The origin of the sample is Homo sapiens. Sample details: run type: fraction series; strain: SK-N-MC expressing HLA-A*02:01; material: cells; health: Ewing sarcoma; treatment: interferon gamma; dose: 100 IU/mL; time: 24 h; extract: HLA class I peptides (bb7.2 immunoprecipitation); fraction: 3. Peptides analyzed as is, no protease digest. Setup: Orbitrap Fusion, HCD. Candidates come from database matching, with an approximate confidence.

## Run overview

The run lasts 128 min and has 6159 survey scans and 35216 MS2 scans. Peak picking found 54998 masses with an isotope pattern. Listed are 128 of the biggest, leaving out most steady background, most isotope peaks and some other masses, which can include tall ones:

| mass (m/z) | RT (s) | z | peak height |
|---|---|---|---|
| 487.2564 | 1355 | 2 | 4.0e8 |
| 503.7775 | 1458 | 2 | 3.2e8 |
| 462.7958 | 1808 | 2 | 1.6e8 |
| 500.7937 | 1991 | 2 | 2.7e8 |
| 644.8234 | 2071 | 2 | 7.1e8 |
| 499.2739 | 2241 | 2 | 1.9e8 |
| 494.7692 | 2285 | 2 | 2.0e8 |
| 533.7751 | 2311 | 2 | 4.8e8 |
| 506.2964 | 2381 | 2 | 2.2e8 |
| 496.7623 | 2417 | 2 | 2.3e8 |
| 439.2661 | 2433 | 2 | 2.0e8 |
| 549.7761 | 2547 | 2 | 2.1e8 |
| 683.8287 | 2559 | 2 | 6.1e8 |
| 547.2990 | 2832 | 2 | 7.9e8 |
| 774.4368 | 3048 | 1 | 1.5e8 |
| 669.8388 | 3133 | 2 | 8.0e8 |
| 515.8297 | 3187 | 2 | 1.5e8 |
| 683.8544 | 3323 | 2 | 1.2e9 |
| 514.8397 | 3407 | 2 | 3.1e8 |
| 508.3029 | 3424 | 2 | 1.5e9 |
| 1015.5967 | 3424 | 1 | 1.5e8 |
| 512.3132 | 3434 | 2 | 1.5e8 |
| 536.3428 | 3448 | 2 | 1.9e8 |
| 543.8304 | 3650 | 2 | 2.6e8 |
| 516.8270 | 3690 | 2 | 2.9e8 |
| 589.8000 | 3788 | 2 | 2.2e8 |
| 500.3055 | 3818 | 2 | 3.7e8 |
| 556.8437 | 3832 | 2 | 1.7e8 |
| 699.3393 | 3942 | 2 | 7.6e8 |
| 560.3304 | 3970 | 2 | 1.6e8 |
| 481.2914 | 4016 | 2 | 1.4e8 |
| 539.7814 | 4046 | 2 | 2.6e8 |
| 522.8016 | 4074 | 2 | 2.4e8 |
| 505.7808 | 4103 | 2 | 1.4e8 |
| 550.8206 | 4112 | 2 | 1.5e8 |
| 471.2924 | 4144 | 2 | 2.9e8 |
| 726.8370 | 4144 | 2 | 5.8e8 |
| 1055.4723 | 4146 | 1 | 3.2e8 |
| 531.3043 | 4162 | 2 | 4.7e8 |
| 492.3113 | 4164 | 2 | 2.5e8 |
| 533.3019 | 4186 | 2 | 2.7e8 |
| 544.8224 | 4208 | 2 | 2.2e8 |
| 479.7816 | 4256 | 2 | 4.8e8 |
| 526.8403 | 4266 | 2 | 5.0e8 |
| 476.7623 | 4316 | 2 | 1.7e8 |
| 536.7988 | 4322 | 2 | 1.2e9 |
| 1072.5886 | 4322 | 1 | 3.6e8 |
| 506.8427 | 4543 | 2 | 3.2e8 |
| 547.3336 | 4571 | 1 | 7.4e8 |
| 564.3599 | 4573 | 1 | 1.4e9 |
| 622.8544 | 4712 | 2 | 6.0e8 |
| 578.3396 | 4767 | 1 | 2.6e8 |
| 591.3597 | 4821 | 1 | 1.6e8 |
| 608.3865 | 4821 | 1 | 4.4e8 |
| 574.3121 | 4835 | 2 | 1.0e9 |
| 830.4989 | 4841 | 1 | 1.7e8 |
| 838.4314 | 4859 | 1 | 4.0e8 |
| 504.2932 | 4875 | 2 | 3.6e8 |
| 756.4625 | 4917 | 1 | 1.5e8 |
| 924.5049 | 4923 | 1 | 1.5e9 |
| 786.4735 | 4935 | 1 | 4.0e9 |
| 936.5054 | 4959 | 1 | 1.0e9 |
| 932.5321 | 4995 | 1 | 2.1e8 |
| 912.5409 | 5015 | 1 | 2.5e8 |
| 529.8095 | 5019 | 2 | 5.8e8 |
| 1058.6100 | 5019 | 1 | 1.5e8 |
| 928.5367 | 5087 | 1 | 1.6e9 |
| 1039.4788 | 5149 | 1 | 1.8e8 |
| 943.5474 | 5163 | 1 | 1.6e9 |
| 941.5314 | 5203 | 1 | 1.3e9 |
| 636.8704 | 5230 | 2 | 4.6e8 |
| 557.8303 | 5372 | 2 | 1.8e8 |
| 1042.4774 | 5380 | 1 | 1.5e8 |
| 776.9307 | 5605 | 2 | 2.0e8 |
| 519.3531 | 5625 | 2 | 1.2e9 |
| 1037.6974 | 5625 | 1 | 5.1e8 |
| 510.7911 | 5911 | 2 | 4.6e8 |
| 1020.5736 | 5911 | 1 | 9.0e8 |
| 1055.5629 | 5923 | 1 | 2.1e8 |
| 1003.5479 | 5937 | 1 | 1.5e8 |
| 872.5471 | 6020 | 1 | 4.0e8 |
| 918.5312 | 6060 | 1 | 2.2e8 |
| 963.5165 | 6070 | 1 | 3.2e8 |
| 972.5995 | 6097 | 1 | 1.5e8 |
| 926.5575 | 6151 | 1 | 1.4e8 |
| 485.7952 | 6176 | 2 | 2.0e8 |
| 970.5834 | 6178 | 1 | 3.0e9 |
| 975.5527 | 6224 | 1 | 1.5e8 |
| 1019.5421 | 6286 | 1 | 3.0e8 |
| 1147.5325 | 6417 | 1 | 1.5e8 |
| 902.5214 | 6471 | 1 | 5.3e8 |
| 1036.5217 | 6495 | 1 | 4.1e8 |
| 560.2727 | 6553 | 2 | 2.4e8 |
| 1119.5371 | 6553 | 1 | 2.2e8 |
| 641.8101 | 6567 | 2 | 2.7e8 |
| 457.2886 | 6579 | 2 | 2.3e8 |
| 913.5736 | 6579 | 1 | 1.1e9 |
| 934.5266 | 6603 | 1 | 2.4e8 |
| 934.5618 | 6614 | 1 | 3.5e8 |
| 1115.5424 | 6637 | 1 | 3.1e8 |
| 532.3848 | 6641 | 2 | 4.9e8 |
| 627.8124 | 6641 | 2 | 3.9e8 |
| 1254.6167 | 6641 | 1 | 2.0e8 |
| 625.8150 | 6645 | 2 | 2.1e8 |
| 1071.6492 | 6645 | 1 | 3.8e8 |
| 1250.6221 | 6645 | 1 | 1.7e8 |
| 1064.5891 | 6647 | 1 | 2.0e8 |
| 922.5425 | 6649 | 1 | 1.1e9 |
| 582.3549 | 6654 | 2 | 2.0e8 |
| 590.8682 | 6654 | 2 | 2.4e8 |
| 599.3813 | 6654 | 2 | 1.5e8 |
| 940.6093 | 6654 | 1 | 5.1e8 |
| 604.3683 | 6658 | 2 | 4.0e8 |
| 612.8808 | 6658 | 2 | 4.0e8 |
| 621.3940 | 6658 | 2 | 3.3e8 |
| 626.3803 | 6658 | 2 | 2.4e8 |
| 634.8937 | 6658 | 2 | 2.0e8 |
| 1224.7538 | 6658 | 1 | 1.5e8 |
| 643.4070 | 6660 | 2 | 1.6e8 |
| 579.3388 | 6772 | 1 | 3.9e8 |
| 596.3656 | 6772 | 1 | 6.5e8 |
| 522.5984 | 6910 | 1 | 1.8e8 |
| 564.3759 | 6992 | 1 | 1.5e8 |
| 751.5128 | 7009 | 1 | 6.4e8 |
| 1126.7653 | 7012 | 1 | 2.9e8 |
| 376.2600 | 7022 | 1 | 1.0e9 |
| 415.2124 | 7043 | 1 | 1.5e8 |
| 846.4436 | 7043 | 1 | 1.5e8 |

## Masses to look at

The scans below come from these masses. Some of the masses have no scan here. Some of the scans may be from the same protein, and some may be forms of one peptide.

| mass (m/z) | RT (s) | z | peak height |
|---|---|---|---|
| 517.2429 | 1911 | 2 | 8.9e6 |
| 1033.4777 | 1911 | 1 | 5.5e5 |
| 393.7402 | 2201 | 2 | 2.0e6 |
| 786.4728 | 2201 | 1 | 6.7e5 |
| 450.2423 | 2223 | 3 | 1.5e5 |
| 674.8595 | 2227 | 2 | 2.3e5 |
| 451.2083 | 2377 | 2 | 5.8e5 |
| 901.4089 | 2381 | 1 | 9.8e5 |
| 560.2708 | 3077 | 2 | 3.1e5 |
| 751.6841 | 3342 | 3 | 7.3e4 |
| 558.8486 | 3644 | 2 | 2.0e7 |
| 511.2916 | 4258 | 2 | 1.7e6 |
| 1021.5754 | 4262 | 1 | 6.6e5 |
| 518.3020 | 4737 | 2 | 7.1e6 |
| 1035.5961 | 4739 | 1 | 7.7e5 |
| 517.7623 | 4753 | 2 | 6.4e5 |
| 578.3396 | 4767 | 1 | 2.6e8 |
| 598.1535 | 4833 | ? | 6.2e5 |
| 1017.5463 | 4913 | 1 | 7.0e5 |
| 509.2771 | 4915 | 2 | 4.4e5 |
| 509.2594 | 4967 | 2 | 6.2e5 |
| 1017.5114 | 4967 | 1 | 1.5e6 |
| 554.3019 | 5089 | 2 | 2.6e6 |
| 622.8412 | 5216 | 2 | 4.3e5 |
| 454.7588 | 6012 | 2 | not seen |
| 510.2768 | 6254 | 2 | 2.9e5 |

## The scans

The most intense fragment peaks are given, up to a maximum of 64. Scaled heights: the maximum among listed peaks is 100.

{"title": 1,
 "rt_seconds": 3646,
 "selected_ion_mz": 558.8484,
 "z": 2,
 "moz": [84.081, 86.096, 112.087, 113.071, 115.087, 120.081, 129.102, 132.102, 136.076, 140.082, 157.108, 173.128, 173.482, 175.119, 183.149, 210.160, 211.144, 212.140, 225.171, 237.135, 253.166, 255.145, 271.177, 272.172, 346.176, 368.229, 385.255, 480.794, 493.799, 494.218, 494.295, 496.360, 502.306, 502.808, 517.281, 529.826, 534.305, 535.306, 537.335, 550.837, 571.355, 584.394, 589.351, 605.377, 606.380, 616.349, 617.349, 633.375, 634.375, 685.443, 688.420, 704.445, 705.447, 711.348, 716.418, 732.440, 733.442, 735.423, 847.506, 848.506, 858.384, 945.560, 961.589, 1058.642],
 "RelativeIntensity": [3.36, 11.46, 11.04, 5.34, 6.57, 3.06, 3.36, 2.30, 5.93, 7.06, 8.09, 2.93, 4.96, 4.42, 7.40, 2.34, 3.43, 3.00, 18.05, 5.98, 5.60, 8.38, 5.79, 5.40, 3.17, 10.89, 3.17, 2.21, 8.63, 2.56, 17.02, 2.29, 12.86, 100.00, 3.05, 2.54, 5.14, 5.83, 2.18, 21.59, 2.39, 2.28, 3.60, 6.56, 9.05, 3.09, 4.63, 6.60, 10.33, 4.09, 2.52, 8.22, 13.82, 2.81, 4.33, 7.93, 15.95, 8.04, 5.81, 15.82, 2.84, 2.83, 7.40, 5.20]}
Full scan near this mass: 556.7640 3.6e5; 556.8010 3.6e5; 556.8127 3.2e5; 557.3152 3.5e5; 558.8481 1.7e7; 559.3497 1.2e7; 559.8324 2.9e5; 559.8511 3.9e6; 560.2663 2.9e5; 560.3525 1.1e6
Peptide matches:
1. RLYTVVPRL	99%
Protein: Isoleucine--tRNA ligase, cytoplasmic (IARS1, P41252)
Marked peaks: 86.096 L/I immonium | 112.087 R-NH3 immonium | 132.102 y1 | 136.076 Y immonium | 253.166 b2-NH3 | 271.177 y2-NH3 | 368.229 y3-NH3 | 385.255 y3 | 480.794 y8^2 | 517.281 b4-NH3 | 534.305 b4 | 605.377 a5 | 616.349 b5-NH3 | 633.375 b5 | 704.445 a6 | 732.440 b6 | 847.506 y7

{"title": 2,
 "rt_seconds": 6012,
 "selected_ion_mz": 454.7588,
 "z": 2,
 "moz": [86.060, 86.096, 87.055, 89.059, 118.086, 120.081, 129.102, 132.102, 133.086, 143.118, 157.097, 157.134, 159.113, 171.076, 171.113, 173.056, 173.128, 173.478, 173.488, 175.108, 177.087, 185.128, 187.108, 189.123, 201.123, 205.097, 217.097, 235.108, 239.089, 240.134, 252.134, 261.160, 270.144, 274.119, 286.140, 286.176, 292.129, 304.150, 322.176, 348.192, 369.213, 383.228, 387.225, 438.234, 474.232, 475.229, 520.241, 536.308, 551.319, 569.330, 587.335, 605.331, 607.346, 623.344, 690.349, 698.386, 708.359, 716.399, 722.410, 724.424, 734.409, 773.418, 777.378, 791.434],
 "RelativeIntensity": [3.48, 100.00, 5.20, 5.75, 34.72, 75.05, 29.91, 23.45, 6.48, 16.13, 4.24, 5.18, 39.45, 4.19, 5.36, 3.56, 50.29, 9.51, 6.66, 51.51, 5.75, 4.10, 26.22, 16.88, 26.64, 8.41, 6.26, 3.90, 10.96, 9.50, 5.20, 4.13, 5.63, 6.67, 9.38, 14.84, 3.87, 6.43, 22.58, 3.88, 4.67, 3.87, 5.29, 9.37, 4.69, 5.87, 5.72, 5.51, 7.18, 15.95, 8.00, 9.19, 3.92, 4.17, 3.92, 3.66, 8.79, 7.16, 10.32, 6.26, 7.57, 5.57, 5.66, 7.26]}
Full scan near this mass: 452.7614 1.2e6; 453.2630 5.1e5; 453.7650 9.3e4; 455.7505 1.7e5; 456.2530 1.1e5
Peptide matches:
1. SVVTSIFGV	99%
Protein: Isoleucine--tRNA ligase, cytoplasmic (IARS1, P41252)
Marked peaks: 86.096 L/I immonium | 118.086 y1 | 120.081 F immonium | 157.097 y2-H2O | 159.113 a2 | 173.128 internal VT-CO | 175.108 y2 | 187.108 b2 | 201.123 internal VT | 205.097 internal FG | 261.160 internal IF | 286.176 b3 | 322.176 y3 | 348.192 internal SIF | 369.213 b4-H2O | 387.225 b4 | 569.330 b6-H2O | 587.335 b6 | 605.331 y6-H2O | 623.344 y6 | 716.399 b7-H2O | 722.410 y7 | 734.409 b7 | 773.418 b8-H2O | 791.434 b8

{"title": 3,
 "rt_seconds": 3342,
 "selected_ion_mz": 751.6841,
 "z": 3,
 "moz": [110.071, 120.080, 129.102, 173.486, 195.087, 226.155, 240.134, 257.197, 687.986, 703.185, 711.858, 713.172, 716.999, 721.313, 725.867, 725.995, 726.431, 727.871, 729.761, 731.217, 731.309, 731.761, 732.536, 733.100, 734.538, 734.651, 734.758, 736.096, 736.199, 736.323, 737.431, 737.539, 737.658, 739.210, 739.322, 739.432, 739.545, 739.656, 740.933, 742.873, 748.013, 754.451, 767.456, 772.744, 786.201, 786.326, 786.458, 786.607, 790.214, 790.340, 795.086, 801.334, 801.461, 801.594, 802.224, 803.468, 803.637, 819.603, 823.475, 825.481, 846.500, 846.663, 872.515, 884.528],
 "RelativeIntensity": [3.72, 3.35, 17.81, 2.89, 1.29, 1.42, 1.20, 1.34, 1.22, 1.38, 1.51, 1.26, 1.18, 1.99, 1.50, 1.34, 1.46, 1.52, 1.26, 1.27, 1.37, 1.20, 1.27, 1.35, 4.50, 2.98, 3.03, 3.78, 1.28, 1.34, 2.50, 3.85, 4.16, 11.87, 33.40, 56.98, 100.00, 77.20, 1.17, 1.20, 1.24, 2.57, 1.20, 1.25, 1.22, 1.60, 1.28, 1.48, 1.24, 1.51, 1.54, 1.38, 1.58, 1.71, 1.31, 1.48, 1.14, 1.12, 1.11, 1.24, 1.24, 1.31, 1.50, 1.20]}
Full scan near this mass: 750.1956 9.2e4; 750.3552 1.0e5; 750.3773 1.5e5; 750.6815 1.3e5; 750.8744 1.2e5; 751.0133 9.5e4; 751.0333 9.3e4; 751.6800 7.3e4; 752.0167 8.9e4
Peptide matches: unidentified

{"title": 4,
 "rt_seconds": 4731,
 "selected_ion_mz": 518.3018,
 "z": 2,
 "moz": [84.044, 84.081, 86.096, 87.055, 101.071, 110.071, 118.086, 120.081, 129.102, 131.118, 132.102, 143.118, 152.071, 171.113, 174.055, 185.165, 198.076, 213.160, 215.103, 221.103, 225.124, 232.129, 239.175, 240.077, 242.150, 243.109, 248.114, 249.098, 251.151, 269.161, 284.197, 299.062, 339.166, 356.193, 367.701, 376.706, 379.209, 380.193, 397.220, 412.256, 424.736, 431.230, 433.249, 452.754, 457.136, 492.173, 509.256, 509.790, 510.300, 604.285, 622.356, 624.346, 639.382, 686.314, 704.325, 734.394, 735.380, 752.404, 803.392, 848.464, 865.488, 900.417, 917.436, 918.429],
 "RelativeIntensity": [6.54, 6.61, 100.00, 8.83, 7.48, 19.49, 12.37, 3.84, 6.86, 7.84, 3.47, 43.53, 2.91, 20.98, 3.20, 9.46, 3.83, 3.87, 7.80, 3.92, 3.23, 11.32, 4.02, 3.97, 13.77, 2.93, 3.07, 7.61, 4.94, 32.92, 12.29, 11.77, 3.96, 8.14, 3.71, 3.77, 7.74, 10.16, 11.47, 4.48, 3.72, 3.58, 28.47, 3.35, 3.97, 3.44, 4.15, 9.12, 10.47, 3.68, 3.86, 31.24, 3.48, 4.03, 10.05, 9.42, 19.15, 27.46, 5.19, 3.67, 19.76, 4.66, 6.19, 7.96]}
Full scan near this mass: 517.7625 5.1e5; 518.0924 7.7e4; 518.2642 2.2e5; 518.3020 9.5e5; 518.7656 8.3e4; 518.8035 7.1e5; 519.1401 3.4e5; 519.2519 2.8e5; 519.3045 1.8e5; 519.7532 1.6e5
Peptide matches:
1. GLLQNLQHL	99%
Protein: Volume-regulated anion channel subunit LRRC8E (LRRC8E, Q6NSJ5) (or a close relative)
Marked peaks: 84.044 Q-NH3 immonium | 86.096 L/I immonium | 87.055 N immonium | 101.071 Q immonium | 110.071 H immonium | 132.102 y1 | 143.118 a2 | 171.113 b2 | 242.150 internal LQ | 243.109 internal QN | 251.151 y2-H2O | 269.161 y2 | 284.197 b3 | 356.193 internal LQN | 376.706 y6^2 | 379.209 y3-H2O | 380.193 y3-NH3 | 397.220 y3 | 412.256 b4 | 424.736 y7-NH3^2 | 433.249 y7^2 | 452.754 b8^2 | 509.790 precursor-NH3^2 | 510.300 y4 | 622.356 b6-NH3 | 624.346 y5 | 639.382 b6 | 735.380 y6-NH3 | 752.404 y6 | 848.464 y7-NH3 | 865.488 y7

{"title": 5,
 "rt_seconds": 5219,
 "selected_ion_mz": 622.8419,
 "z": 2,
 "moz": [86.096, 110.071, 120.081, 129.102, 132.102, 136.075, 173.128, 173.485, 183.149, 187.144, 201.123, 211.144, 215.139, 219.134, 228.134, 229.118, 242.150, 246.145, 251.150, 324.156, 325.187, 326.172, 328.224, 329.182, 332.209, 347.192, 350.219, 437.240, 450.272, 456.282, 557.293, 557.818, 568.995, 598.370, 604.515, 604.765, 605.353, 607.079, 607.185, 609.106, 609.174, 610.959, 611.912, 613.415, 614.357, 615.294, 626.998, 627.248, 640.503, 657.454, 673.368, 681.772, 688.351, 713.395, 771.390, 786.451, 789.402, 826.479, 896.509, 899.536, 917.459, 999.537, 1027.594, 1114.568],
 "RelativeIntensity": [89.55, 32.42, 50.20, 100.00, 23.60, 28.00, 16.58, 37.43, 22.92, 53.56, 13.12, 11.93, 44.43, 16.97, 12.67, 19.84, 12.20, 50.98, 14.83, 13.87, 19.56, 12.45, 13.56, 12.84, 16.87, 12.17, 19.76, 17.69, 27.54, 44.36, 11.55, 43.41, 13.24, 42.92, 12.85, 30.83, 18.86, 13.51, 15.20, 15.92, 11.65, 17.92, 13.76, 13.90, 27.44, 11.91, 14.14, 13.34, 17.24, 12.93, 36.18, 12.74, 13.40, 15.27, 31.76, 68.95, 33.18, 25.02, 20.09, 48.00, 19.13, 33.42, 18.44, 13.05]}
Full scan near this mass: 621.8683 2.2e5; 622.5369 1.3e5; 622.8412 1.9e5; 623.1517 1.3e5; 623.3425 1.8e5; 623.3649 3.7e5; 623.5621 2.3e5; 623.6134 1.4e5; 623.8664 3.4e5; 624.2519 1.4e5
Peptide matches:
1. TLITDGSTPINL	99%
Protein: Major vault protein (MVP, Q14764)
Marked peaks: 86.096 L/I immonium | 132.102 y1 | 187.144 a2 | 215.139 b2 | 228.134 y2-H2O | 229.118 y2-NH3 | 246.145 y2 | 325.187 internal PIN | 328.224 b3 | 456.282 y4 | 688.351 b7 | 771.390 b8-H2O | 789.402 b8 | 917.459 y9 | 999.537 b10
Looks chimeric with: HLVPPEIIQSL, 2+, precursor 623.36. Ions: 219.134 y2 | 251.150 b2 | 347.192 y3 | 350.219 b3 | 673.368 b6 | 786.451 b7 | 896.509 y8 | 899.536 b8 | 1027.594 b9

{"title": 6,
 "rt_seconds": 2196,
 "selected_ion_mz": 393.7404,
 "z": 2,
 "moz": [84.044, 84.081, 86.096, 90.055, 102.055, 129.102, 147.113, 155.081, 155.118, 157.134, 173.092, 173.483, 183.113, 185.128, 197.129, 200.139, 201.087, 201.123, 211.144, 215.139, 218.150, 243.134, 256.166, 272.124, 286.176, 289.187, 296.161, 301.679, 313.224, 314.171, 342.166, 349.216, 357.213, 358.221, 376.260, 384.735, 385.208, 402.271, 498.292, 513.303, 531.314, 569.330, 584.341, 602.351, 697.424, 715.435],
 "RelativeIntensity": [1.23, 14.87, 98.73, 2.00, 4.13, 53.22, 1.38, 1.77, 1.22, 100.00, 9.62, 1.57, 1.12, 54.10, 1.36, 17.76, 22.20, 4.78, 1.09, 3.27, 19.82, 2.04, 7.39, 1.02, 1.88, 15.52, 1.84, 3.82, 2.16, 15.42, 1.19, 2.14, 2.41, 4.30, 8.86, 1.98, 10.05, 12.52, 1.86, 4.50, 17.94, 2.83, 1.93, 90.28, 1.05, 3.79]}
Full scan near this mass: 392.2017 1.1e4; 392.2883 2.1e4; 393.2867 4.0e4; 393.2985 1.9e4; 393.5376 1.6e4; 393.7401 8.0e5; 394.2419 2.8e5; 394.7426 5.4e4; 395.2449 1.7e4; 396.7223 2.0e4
Peptide matches:
1. ALAEIAKA	98%
Protein: Splicing factor, proline- and glutamine-rich (SFPQ, P23246)
Marked peaks: 84.044 E-H2O immonium | 84.081 K-NH3 immonium | 86.096 L/I immonium | 90.055 y1 | 102.055 E immonium | 157.134 a2 | 173.092 internal AE-CO | 185.128 b2 | 200.139 y2-H2O | 201.087 internal AE | 201.123 y2-NH3 | 215.139 internal EI-CO | 218.150 y2 | 243.134 internal EI | 256.166 b3 | 289.187 y3 | 296.161 internal LAE-H2O | 301.679 y6^2 | 313.224 internal IAK | 314.171 internal LAE | 349.216 b7^2 | 357.213 a4 | 358.221 y7^2 | 384.735 precursor-H2O^2 | 385.208 b4 | 402.271 y4 | 498.292 b5 | 513.303 y5-H2O | 531.314 y5 | 569.330 b6 | 584.341 y6-H2O | 602.351 y6 | 697.424 b7 | 715.435 y7

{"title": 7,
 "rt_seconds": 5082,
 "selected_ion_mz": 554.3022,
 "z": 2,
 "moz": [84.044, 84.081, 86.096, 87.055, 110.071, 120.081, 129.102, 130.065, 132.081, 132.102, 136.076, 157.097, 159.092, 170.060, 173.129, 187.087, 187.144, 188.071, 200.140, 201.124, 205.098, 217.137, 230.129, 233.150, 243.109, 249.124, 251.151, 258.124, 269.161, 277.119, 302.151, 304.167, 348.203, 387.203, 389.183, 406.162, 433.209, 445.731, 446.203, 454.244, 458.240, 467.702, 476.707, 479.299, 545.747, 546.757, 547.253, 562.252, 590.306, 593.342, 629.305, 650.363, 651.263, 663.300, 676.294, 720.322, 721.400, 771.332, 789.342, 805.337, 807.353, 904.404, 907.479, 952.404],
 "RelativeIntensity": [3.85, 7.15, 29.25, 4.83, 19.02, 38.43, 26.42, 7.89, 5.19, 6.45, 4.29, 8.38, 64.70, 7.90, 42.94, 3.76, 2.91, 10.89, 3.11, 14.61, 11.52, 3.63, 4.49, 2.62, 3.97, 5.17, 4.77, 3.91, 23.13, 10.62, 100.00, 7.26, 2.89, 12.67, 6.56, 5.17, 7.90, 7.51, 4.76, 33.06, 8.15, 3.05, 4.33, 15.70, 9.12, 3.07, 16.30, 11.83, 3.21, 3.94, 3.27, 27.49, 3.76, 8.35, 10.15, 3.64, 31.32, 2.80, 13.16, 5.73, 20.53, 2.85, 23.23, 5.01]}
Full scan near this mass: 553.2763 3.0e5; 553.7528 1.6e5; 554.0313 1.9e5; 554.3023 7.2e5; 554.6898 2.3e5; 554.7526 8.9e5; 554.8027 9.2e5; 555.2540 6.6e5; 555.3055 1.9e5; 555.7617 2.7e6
Peptide matches:
1. SLWAGNPLHL	99%
Protein: Zinc finger protein 875 (ZNF875, P10072)
Marked peaks: 86.096 L/I immonium | 87.055 N immonium | 110.071 H immonium | 132.102 y1 | 159.092 W immonium | 173.129 a2 | 201.124 b2 | 230.129 internal WA-CO | 243.109 internal AGN | 251.151 y2-H2O | 258.124 internal WA | 269.161 y2 | 348.203 internal PLH | 387.203 b3 | 445.731 y8-NH3^2 | 454.244 y8^2 | 458.240 b4 | 479.299 y4 | 593.342 y5 | 629.305 b6 | 650.363 y6 | 721.400 y7 | 907.479 y8

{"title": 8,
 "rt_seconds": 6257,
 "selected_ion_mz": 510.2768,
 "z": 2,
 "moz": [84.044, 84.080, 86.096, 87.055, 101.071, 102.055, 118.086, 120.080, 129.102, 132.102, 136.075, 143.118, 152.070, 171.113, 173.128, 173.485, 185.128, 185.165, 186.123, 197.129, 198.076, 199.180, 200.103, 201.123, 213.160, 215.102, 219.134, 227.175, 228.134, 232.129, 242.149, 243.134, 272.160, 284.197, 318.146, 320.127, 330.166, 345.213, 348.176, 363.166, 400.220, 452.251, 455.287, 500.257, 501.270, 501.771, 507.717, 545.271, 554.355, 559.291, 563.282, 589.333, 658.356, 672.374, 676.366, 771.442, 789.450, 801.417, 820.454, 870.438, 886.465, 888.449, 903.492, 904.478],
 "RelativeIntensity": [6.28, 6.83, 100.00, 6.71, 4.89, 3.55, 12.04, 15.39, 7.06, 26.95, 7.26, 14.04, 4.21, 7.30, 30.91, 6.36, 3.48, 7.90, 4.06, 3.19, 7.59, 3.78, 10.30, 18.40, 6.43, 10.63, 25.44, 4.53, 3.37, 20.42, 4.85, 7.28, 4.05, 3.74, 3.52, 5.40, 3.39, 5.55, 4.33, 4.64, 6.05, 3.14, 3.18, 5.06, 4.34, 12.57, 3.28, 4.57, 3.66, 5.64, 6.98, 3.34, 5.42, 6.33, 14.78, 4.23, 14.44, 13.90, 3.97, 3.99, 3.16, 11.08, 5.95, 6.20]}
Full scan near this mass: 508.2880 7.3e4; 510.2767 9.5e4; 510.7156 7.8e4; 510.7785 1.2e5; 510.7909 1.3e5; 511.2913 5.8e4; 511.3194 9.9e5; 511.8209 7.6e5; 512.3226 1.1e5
Peptide matches:
1. GLLQM[Oxidation]IESI	99%
Protein: Monocarboxylate transporter 13 (SLC16A13, Q7RTY0)
Marked peaks: 84.044 E-H2O immonium | 86.096 L/I immonium | 101.071 Q immonium | 102.055 E immonium | 132.102 y1 | 143.118 a2 | 171.113 b2 | 199.180 internal LL-CO | 201.123 y2-H2O | 219.134 y2 | 227.175 internal LL | 242.149 internal LQ | 243.134 internal IE | 284.197 b3 | 330.166 y3-H2O | 348.176 y3 | 501.270 precursor-H2O^2 | 559.291 b5 | 672.374 b6 | 801.417 b7 | 870.438 b8-H2O | 888.449 b8

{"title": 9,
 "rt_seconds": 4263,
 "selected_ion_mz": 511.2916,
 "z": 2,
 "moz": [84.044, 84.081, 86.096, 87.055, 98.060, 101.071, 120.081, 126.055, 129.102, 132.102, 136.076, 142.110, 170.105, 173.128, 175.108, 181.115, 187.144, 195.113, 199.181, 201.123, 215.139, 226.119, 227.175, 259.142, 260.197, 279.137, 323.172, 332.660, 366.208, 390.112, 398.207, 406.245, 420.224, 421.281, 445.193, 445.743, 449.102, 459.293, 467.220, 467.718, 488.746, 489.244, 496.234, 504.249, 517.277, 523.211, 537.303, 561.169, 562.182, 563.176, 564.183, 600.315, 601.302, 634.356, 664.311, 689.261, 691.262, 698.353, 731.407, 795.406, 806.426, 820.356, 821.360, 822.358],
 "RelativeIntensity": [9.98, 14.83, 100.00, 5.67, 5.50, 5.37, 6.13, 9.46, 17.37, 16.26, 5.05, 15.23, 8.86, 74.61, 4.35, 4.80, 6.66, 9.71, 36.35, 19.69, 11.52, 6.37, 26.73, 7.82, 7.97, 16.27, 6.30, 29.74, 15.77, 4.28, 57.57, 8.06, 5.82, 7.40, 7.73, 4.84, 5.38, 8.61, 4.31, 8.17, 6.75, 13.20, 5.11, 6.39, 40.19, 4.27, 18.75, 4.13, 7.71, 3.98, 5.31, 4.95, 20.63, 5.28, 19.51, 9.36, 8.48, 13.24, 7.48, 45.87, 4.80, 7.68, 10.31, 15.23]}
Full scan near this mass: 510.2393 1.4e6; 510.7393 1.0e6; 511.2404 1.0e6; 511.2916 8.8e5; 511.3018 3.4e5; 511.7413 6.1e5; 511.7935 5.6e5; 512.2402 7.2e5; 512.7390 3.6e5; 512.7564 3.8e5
Peptide matches:
1. LLPPPPQM[Oxidation]L	99%
Protein: Proline-rich protein PRCC (PRCC, Q92733)
Marked peaks: 84.044 Q-NH3 immonium | 86.096 L/I immonium | 101.071 Q immonium | 132.102 y1 | 199.181 a2 | 215.139 y2-CH4SO | 227.175 b2 | 279.137 y2 | 323.172 internal PPQ | 420.224 internal PPPQ | 421.281 b4 | 504.249 y4 | 517.277 internal PPPPQ | 537.303 y5-CH4SO | 601.302 y5 | 634.356 y6-CH4SO | 664.311 internal PPPPQM[Oxidation] | 698.353 y6 | 731.407 y7-CH4SO | 795.406 y7

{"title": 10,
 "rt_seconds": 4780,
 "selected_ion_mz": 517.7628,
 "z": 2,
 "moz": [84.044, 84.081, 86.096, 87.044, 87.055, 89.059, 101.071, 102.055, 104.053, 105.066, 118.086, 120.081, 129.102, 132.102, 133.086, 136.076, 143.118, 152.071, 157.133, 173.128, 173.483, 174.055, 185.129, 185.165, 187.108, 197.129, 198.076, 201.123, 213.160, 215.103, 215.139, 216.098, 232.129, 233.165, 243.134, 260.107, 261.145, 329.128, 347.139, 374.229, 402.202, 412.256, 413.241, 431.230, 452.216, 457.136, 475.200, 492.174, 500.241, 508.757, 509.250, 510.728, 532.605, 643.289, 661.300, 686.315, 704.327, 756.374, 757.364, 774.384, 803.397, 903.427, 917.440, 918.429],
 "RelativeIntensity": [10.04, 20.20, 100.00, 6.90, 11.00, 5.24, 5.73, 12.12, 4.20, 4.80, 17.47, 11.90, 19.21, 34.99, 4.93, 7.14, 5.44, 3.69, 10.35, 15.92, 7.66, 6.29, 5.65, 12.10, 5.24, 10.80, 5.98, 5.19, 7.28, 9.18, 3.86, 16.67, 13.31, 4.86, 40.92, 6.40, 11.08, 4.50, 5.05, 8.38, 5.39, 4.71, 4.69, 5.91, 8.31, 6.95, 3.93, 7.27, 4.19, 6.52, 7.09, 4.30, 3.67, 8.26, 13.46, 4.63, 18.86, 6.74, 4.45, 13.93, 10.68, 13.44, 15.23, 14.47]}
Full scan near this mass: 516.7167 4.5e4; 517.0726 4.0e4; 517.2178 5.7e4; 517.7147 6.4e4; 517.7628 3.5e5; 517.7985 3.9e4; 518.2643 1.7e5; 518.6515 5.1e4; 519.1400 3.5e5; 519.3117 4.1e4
Peptide matches:
1. SQMQSVIEL	99%
Protein: Isoleucine--tRNA ligase, cytoplasmic (IARS1, P41252)
Marked peaks: 84.044 E-H2O immonium | 86.096 L/I immonium | 101.071 Q immonium | 102.055 E immonium | 104.053 M immonium | 132.102 y1 | 185.165 internal VI-CO | 187.108 internal SV | 213.160 internal VI | 216.098 b2 | 243.134 y2-H2O | 260.107 internal QM | 261.145 y2 | 329.128 b3-H2O | 347.139 b3 | 374.229 y3 | 475.200 b4 | 508.757 precursor-H2O^2 | 509.250 precursor-NH3^2 | 643.289 b6-H2O | 661.300 b6 | 756.374 b7-H2O | 757.364 b7-NH3 | 774.384 b7 | 903.427 b8

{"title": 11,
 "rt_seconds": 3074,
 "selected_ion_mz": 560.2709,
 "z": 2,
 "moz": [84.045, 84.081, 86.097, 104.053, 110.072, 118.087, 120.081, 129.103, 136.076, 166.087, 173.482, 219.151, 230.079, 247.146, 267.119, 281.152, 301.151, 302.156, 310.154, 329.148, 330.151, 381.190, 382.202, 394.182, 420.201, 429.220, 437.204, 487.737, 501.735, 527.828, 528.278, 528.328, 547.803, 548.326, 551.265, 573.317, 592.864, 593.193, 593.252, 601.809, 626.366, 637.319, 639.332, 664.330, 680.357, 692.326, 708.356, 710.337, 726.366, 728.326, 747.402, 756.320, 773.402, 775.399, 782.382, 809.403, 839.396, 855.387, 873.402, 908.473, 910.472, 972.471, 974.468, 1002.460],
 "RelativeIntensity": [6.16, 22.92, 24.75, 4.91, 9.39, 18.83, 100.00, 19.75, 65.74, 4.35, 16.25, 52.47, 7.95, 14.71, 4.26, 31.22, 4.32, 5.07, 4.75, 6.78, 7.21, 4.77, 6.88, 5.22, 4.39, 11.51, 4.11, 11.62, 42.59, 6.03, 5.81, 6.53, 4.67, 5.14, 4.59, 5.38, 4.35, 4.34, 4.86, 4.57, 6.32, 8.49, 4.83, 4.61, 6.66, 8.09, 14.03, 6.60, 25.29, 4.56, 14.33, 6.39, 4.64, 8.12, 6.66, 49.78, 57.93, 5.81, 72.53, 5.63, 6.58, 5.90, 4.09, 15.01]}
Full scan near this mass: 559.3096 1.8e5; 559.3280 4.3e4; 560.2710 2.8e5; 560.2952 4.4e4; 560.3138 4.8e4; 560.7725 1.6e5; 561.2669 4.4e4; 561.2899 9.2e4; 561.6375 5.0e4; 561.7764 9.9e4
Peptide matches:
1. FVM[Oxidation]SRAMYV	99%
Protein: Nectin-2 (NECTIN2, Q92692)
Marked peaks: 104.053 M immonium | 118.087 y1 | 120.081 F immonium | 136.076 Y immonium | 219.151 a2 | 247.146 b2 | 281.152 y2 | 310.154 b5-H2O^2 | 394.182 b3 | 420.201 b7^2 | 437.204 y7^2 | 501.735 b8^2 | 528.278 precursor-CH4SO^2 | 551.265 precursor-H2O^2 | 573.317 b5-CH4SO | 637.319 b5 | 639.332 y5 | 680.357 a6 | 708.356 b6 | 726.366 y6 | 775.399 b7-CH4SO | 809.403 y7-CH4SO | 839.396 b7 | 855.387 y7-H2O | 873.402 y7 | 908.473 y8-CH4SO | 972.471 y8 | 974.468 a8 | 1002.460 b8

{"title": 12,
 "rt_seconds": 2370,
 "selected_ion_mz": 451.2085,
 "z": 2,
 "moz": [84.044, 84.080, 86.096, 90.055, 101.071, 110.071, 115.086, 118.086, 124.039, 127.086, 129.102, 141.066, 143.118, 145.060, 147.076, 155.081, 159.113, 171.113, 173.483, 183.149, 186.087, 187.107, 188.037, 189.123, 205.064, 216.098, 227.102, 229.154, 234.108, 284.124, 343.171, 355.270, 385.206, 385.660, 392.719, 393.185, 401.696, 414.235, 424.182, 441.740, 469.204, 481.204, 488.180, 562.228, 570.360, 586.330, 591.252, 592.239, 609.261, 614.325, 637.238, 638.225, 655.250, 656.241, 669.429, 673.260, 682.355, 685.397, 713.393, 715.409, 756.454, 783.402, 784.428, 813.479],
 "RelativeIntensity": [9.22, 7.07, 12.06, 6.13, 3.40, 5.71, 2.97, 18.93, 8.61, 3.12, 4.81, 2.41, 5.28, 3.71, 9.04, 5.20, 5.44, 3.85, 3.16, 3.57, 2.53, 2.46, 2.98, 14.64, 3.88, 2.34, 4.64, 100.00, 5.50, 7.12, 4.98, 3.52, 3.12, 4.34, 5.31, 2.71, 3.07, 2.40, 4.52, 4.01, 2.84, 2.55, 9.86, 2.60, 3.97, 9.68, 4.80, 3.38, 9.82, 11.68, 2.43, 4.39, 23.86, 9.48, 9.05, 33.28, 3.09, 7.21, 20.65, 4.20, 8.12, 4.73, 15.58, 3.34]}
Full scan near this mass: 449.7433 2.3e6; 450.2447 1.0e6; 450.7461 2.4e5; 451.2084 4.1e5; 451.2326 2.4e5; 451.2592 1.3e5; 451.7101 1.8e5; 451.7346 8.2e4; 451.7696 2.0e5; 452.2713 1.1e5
Peptide matches:
1. GM[Oxidation]GPEGQPL	90%
Protein: Major vault protein (MVP, Q14764)
Marked peaks: 84.044 E-H2O immonium | 86.096 L/I immonium | 101.071 Q immonium | 141.066 b2-CH4SO | 205.064 b2 | 229.154 y2 | 284.124 internal GPE | 414.235 y4 | 424.182 b5-CH4SO | 481.204 b6-CH4SO | 488.180 b5 | 609.261 b7-CH4SO | 655.250 b7-H2O | 673.260 b7

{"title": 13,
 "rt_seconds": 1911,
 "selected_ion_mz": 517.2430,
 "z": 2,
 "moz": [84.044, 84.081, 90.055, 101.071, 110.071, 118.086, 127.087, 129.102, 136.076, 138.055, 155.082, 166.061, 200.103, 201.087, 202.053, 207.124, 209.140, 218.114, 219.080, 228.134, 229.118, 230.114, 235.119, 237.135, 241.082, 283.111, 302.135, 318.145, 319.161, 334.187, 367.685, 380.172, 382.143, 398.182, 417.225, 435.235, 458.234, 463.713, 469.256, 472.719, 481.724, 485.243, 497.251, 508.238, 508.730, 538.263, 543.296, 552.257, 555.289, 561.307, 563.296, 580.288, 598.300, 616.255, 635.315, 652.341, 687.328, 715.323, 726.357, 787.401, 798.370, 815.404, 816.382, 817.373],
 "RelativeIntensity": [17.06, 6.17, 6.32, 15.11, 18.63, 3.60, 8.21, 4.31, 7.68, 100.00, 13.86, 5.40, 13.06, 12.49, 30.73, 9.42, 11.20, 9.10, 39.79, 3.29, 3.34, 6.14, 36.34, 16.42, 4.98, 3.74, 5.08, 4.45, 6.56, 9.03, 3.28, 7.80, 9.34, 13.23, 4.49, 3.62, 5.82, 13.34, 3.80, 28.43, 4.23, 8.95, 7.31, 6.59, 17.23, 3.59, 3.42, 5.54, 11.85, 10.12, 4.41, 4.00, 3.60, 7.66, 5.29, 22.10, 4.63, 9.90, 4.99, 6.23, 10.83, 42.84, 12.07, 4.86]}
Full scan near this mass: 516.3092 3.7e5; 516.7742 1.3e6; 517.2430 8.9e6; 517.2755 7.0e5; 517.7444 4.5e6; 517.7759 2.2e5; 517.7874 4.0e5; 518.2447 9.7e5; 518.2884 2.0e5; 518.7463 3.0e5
Peptide matches:
1. AM[Oxidation]YPHVTQA	99%
Protein: Mitochondrial Rho GTPase 1 (RHOT1, Q8IXI2)
Marked peaks: 84.044 Q-NH3 immonium | 90.055 y1 | 101.071 Q immonium | 110.071 H immonium | 136.076 Y immonium | 155.082 b2-CH4SO | 200.103 y2-H2O | 201.087 y2-NH3 | 207.124 internal PH-CO | 209.140 internal HV-CO | 218.114 y2 | 219.080 b2 | 230.114 internal TQ | 235.119 internal PH | 237.135 internal HV | 302.135 y3-NH3 | 318.145 b3-CH4SO | 319.161 y3 | 334.187 internal PHV | 382.143 b3 | 398.182 internal YPH | 435.235 internal PHVT | 463.713 b8-H2O^2 | 472.719 b8^2 | 481.724 y8^2 | 485.243 precursor-CH4SO^2 | 497.251 internal YPHV | 508.238 precursor-H2O^2 | 508.730 precursor-NH3^2 | 538.263 y5-NH3 | 552.257 b5-CH4SO | 555.289 y5 | 563.296 internal PHVTQ | 616.255 b5 | 635.315 y6-NH3 | 652.341 y6 | 687.328 a6 | 715.323 b6 | 815.404 y7

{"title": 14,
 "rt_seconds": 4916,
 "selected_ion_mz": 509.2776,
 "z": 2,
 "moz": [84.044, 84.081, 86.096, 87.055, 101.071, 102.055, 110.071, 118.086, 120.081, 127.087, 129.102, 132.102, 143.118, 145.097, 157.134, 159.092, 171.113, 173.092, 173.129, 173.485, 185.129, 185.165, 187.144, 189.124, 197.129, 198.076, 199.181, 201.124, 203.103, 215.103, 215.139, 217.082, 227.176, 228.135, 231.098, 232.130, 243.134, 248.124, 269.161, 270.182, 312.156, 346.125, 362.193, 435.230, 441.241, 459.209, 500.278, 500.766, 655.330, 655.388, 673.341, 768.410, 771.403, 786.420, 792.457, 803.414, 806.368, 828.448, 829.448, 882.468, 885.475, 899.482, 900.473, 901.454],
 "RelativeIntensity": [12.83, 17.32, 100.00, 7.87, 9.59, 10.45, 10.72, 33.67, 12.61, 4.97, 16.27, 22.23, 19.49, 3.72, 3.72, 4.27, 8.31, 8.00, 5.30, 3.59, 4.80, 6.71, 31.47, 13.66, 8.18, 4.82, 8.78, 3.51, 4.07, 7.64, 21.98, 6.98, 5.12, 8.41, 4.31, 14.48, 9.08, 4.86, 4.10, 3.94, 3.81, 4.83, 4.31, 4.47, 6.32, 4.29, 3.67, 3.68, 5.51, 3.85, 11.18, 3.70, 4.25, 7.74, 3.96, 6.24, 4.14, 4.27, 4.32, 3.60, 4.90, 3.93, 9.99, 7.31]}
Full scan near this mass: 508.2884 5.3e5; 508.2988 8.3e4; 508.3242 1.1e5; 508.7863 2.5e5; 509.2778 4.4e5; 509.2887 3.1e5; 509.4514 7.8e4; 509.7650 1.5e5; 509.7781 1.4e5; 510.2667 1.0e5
Peptide matches:
1. TLLSEEINV	99%
Protein: Helicase POLQ-like (HELQ, Q8TDG4)
Marked peaks: 84.044 E-H2O immonium | 86.096 L/I immonium | 87.055 N immonium | 102.055 E immonium | 118.086 y1 | 173.129 internal LS-CO | 187.144 a2 | 197.129 b2-H2O | 199.181 internal LL-CO | 201.124 internal LS | 215.103 y2-NH3 | 215.139 b2 | 217.082 internal SE | 227.176 internal LL | 228.135 internal IN | 232.130 y2 | 243.134 internal EI | 346.125 internal SEE | 459.209 internal LSEE | 500.766 precursor-NH3^2 | 655.330 b6-H2O | 673.341 b6 | 768.410 b7-H2O | 786.420 b7 | 803.414 y7 | 900.473 b8

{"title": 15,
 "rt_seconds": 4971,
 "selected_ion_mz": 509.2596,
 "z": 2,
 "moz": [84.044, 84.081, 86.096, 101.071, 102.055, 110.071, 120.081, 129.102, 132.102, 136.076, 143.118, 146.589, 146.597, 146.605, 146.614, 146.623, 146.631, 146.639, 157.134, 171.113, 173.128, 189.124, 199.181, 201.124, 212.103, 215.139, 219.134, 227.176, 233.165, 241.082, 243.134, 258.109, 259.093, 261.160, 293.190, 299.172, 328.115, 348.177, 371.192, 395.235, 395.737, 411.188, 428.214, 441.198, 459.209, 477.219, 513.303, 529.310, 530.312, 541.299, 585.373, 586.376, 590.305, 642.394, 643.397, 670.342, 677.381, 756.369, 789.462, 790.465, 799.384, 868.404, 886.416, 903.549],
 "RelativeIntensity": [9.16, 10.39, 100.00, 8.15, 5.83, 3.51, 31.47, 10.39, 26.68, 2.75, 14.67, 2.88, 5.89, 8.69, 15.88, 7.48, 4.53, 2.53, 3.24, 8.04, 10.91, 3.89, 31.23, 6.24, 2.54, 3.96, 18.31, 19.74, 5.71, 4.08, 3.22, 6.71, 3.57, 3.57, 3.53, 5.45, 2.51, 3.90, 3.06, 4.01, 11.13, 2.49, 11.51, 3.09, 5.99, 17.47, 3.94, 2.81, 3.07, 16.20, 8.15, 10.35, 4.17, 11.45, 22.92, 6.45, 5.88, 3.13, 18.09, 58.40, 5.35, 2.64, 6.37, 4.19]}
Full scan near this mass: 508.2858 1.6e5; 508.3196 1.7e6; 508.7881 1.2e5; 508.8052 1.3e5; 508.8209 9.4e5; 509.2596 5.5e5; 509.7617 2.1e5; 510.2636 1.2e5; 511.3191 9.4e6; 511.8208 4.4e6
Peptide matches:
1. GLQEIEESL	99%
Protein: MIT domain-containing protein 1 (MITD1, Q8WV92)
Marked peaks: 84.044 E-H2O immonium | 86.096 L/I immonium | 101.071 Q immonium | 102.055 E immonium | 132.102 y1 | 143.118 a2 | 171.113 b2 | 201.124 y2-H2O | 219.134 y2 | 299.172 b3 | 348.177 y3 | 371.192 internal LQE | 411.188 b4-NH3 | 428.214 b4 | 459.209 y4-H2O | 477.219 y4 | 513.303 a5 | 541.299 b5 | 590.305 y5 | 670.342 b6 | 799.384 b7 | 868.404 b8-H2O | 886.416 b8

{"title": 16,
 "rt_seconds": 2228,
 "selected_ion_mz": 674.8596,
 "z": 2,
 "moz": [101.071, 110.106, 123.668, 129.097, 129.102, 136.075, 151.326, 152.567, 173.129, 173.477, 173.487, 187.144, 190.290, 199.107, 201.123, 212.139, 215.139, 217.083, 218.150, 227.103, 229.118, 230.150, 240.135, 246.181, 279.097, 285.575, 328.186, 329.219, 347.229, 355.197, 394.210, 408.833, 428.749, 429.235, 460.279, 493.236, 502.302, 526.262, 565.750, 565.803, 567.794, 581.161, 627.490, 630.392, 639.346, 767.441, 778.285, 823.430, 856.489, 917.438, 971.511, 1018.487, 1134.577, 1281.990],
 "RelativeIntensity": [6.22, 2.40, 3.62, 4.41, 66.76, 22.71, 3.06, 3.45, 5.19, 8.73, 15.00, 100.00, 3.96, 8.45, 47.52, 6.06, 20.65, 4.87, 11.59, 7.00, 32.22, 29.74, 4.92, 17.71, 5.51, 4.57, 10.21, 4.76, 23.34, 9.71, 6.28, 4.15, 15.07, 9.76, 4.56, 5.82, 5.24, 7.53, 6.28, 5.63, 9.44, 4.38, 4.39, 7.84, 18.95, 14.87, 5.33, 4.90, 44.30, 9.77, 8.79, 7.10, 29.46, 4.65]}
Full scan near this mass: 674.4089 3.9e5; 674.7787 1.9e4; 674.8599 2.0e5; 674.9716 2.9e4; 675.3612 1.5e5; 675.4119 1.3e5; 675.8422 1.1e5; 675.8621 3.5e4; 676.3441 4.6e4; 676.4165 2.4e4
Peptide matches:
1. TIYDPEKGNIKA	98%
Protein: Kelch-like protein 29 (KLHL29, Q96CT2)
Marked peaks: 136.075 Y immonium | 187.144 a2 | 199.107 internal PE-CO | 201.123 y2-NH3 | 215.139 b2 | 218.150 y2 | 227.103 internal PE | 279.097 internal YD | 355.197 internal PEK | 428.749 y8^2 | 493.236 b4 | 502.302 y5 | 526.262 internal PEKGN | 567.794 y10^2 | 630.392 y6 | 639.346 internal PEKGNI | 856.489 y8 | 971.511 y9 | 1018.487 b9 | 1134.577 y10

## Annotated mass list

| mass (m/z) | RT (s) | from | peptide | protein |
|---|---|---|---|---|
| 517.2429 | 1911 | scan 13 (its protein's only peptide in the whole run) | AM[Oxidation]YPHVTQA | RHOT1 (rests on one peptide) |
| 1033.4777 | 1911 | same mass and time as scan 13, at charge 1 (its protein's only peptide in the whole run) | AM[Oxidation]YPHVTQA | RHOT1 (rests on one peptide) |
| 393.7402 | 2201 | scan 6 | ALAEIAKA | SFPQ |
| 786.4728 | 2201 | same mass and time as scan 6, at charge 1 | ALAEIAKA | SFPQ |
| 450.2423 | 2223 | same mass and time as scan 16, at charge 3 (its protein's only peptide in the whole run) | TIYDPEKGNIKA | KLHL29 (rests on one peptide) |
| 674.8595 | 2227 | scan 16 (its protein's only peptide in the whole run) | TIYDPEKGNIKA | KLHL29 (rests on one peptide) |
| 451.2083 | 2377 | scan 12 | GM[Oxidation]GPEGQPL | MVP |
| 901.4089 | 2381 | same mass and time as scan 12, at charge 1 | GM[Oxidation]GPEGQPL | MVP |
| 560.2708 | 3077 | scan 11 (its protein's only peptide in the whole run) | FVM[Oxidation]SRAMYV | NECTIN2 (rests on one peptide) |
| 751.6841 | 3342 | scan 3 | unlabelled | - |
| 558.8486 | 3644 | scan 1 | RLYTVVPRL | IARS1 |
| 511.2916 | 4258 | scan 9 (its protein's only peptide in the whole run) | LLPPPPQM[Oxidation]L | PRCC (rests on one peptide) |
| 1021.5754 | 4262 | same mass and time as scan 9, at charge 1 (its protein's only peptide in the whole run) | LLPPPPQM[Oxidation]L | PRCC (rests on one peptide) |
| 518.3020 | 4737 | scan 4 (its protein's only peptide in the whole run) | GLLQNLQHL | LRRC8E (or a close relative) (rests on one peptide) |
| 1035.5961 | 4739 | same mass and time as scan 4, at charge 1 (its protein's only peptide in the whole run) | GLLQNLQHL | LRRC8E (or a close relative) (rests on one peptide) |
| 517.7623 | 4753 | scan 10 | SQMQSVIEL | IARS1 |
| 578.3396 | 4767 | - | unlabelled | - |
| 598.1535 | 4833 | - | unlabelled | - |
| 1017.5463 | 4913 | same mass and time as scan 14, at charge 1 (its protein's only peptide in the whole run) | TLLSEEINV | HELQ (rests on one peptide) |
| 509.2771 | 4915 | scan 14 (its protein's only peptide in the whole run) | TLLSEEINV | HELQ (rests on one peptide) |
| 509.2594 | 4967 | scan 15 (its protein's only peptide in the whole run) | GLQEIEESL | MITD1 (rests on one peptide) |
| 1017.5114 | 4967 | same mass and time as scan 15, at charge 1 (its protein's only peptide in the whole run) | GLQEIEESL | MITD1 (rests on one peptide) |
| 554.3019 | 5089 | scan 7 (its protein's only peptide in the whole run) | SLWAGNPLHL | ZNF875 (rests on one peptide) |
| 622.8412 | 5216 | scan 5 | TLITDGSTPINL | MVP |
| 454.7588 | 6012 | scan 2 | SVVTSIFGV | IARS1 |
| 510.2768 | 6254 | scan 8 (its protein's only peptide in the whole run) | GLLQM[Oxidation]IESI | SLC16A13 (rests on one peptide) |

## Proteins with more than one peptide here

- Scans 1, 2 and 10: 3 peptides of Isoleucine--tRNA ligase, cytoplasmic (IARS1, P41252). These scans cover residues 715-723, 823-831 and 1116-1124 of its 1262 residues.
- Scans 5 and 12: 2 peptides of Major vault protein (MVP, Q14764). These scans cover residues 830-841 and 850-858 of its 893 residues.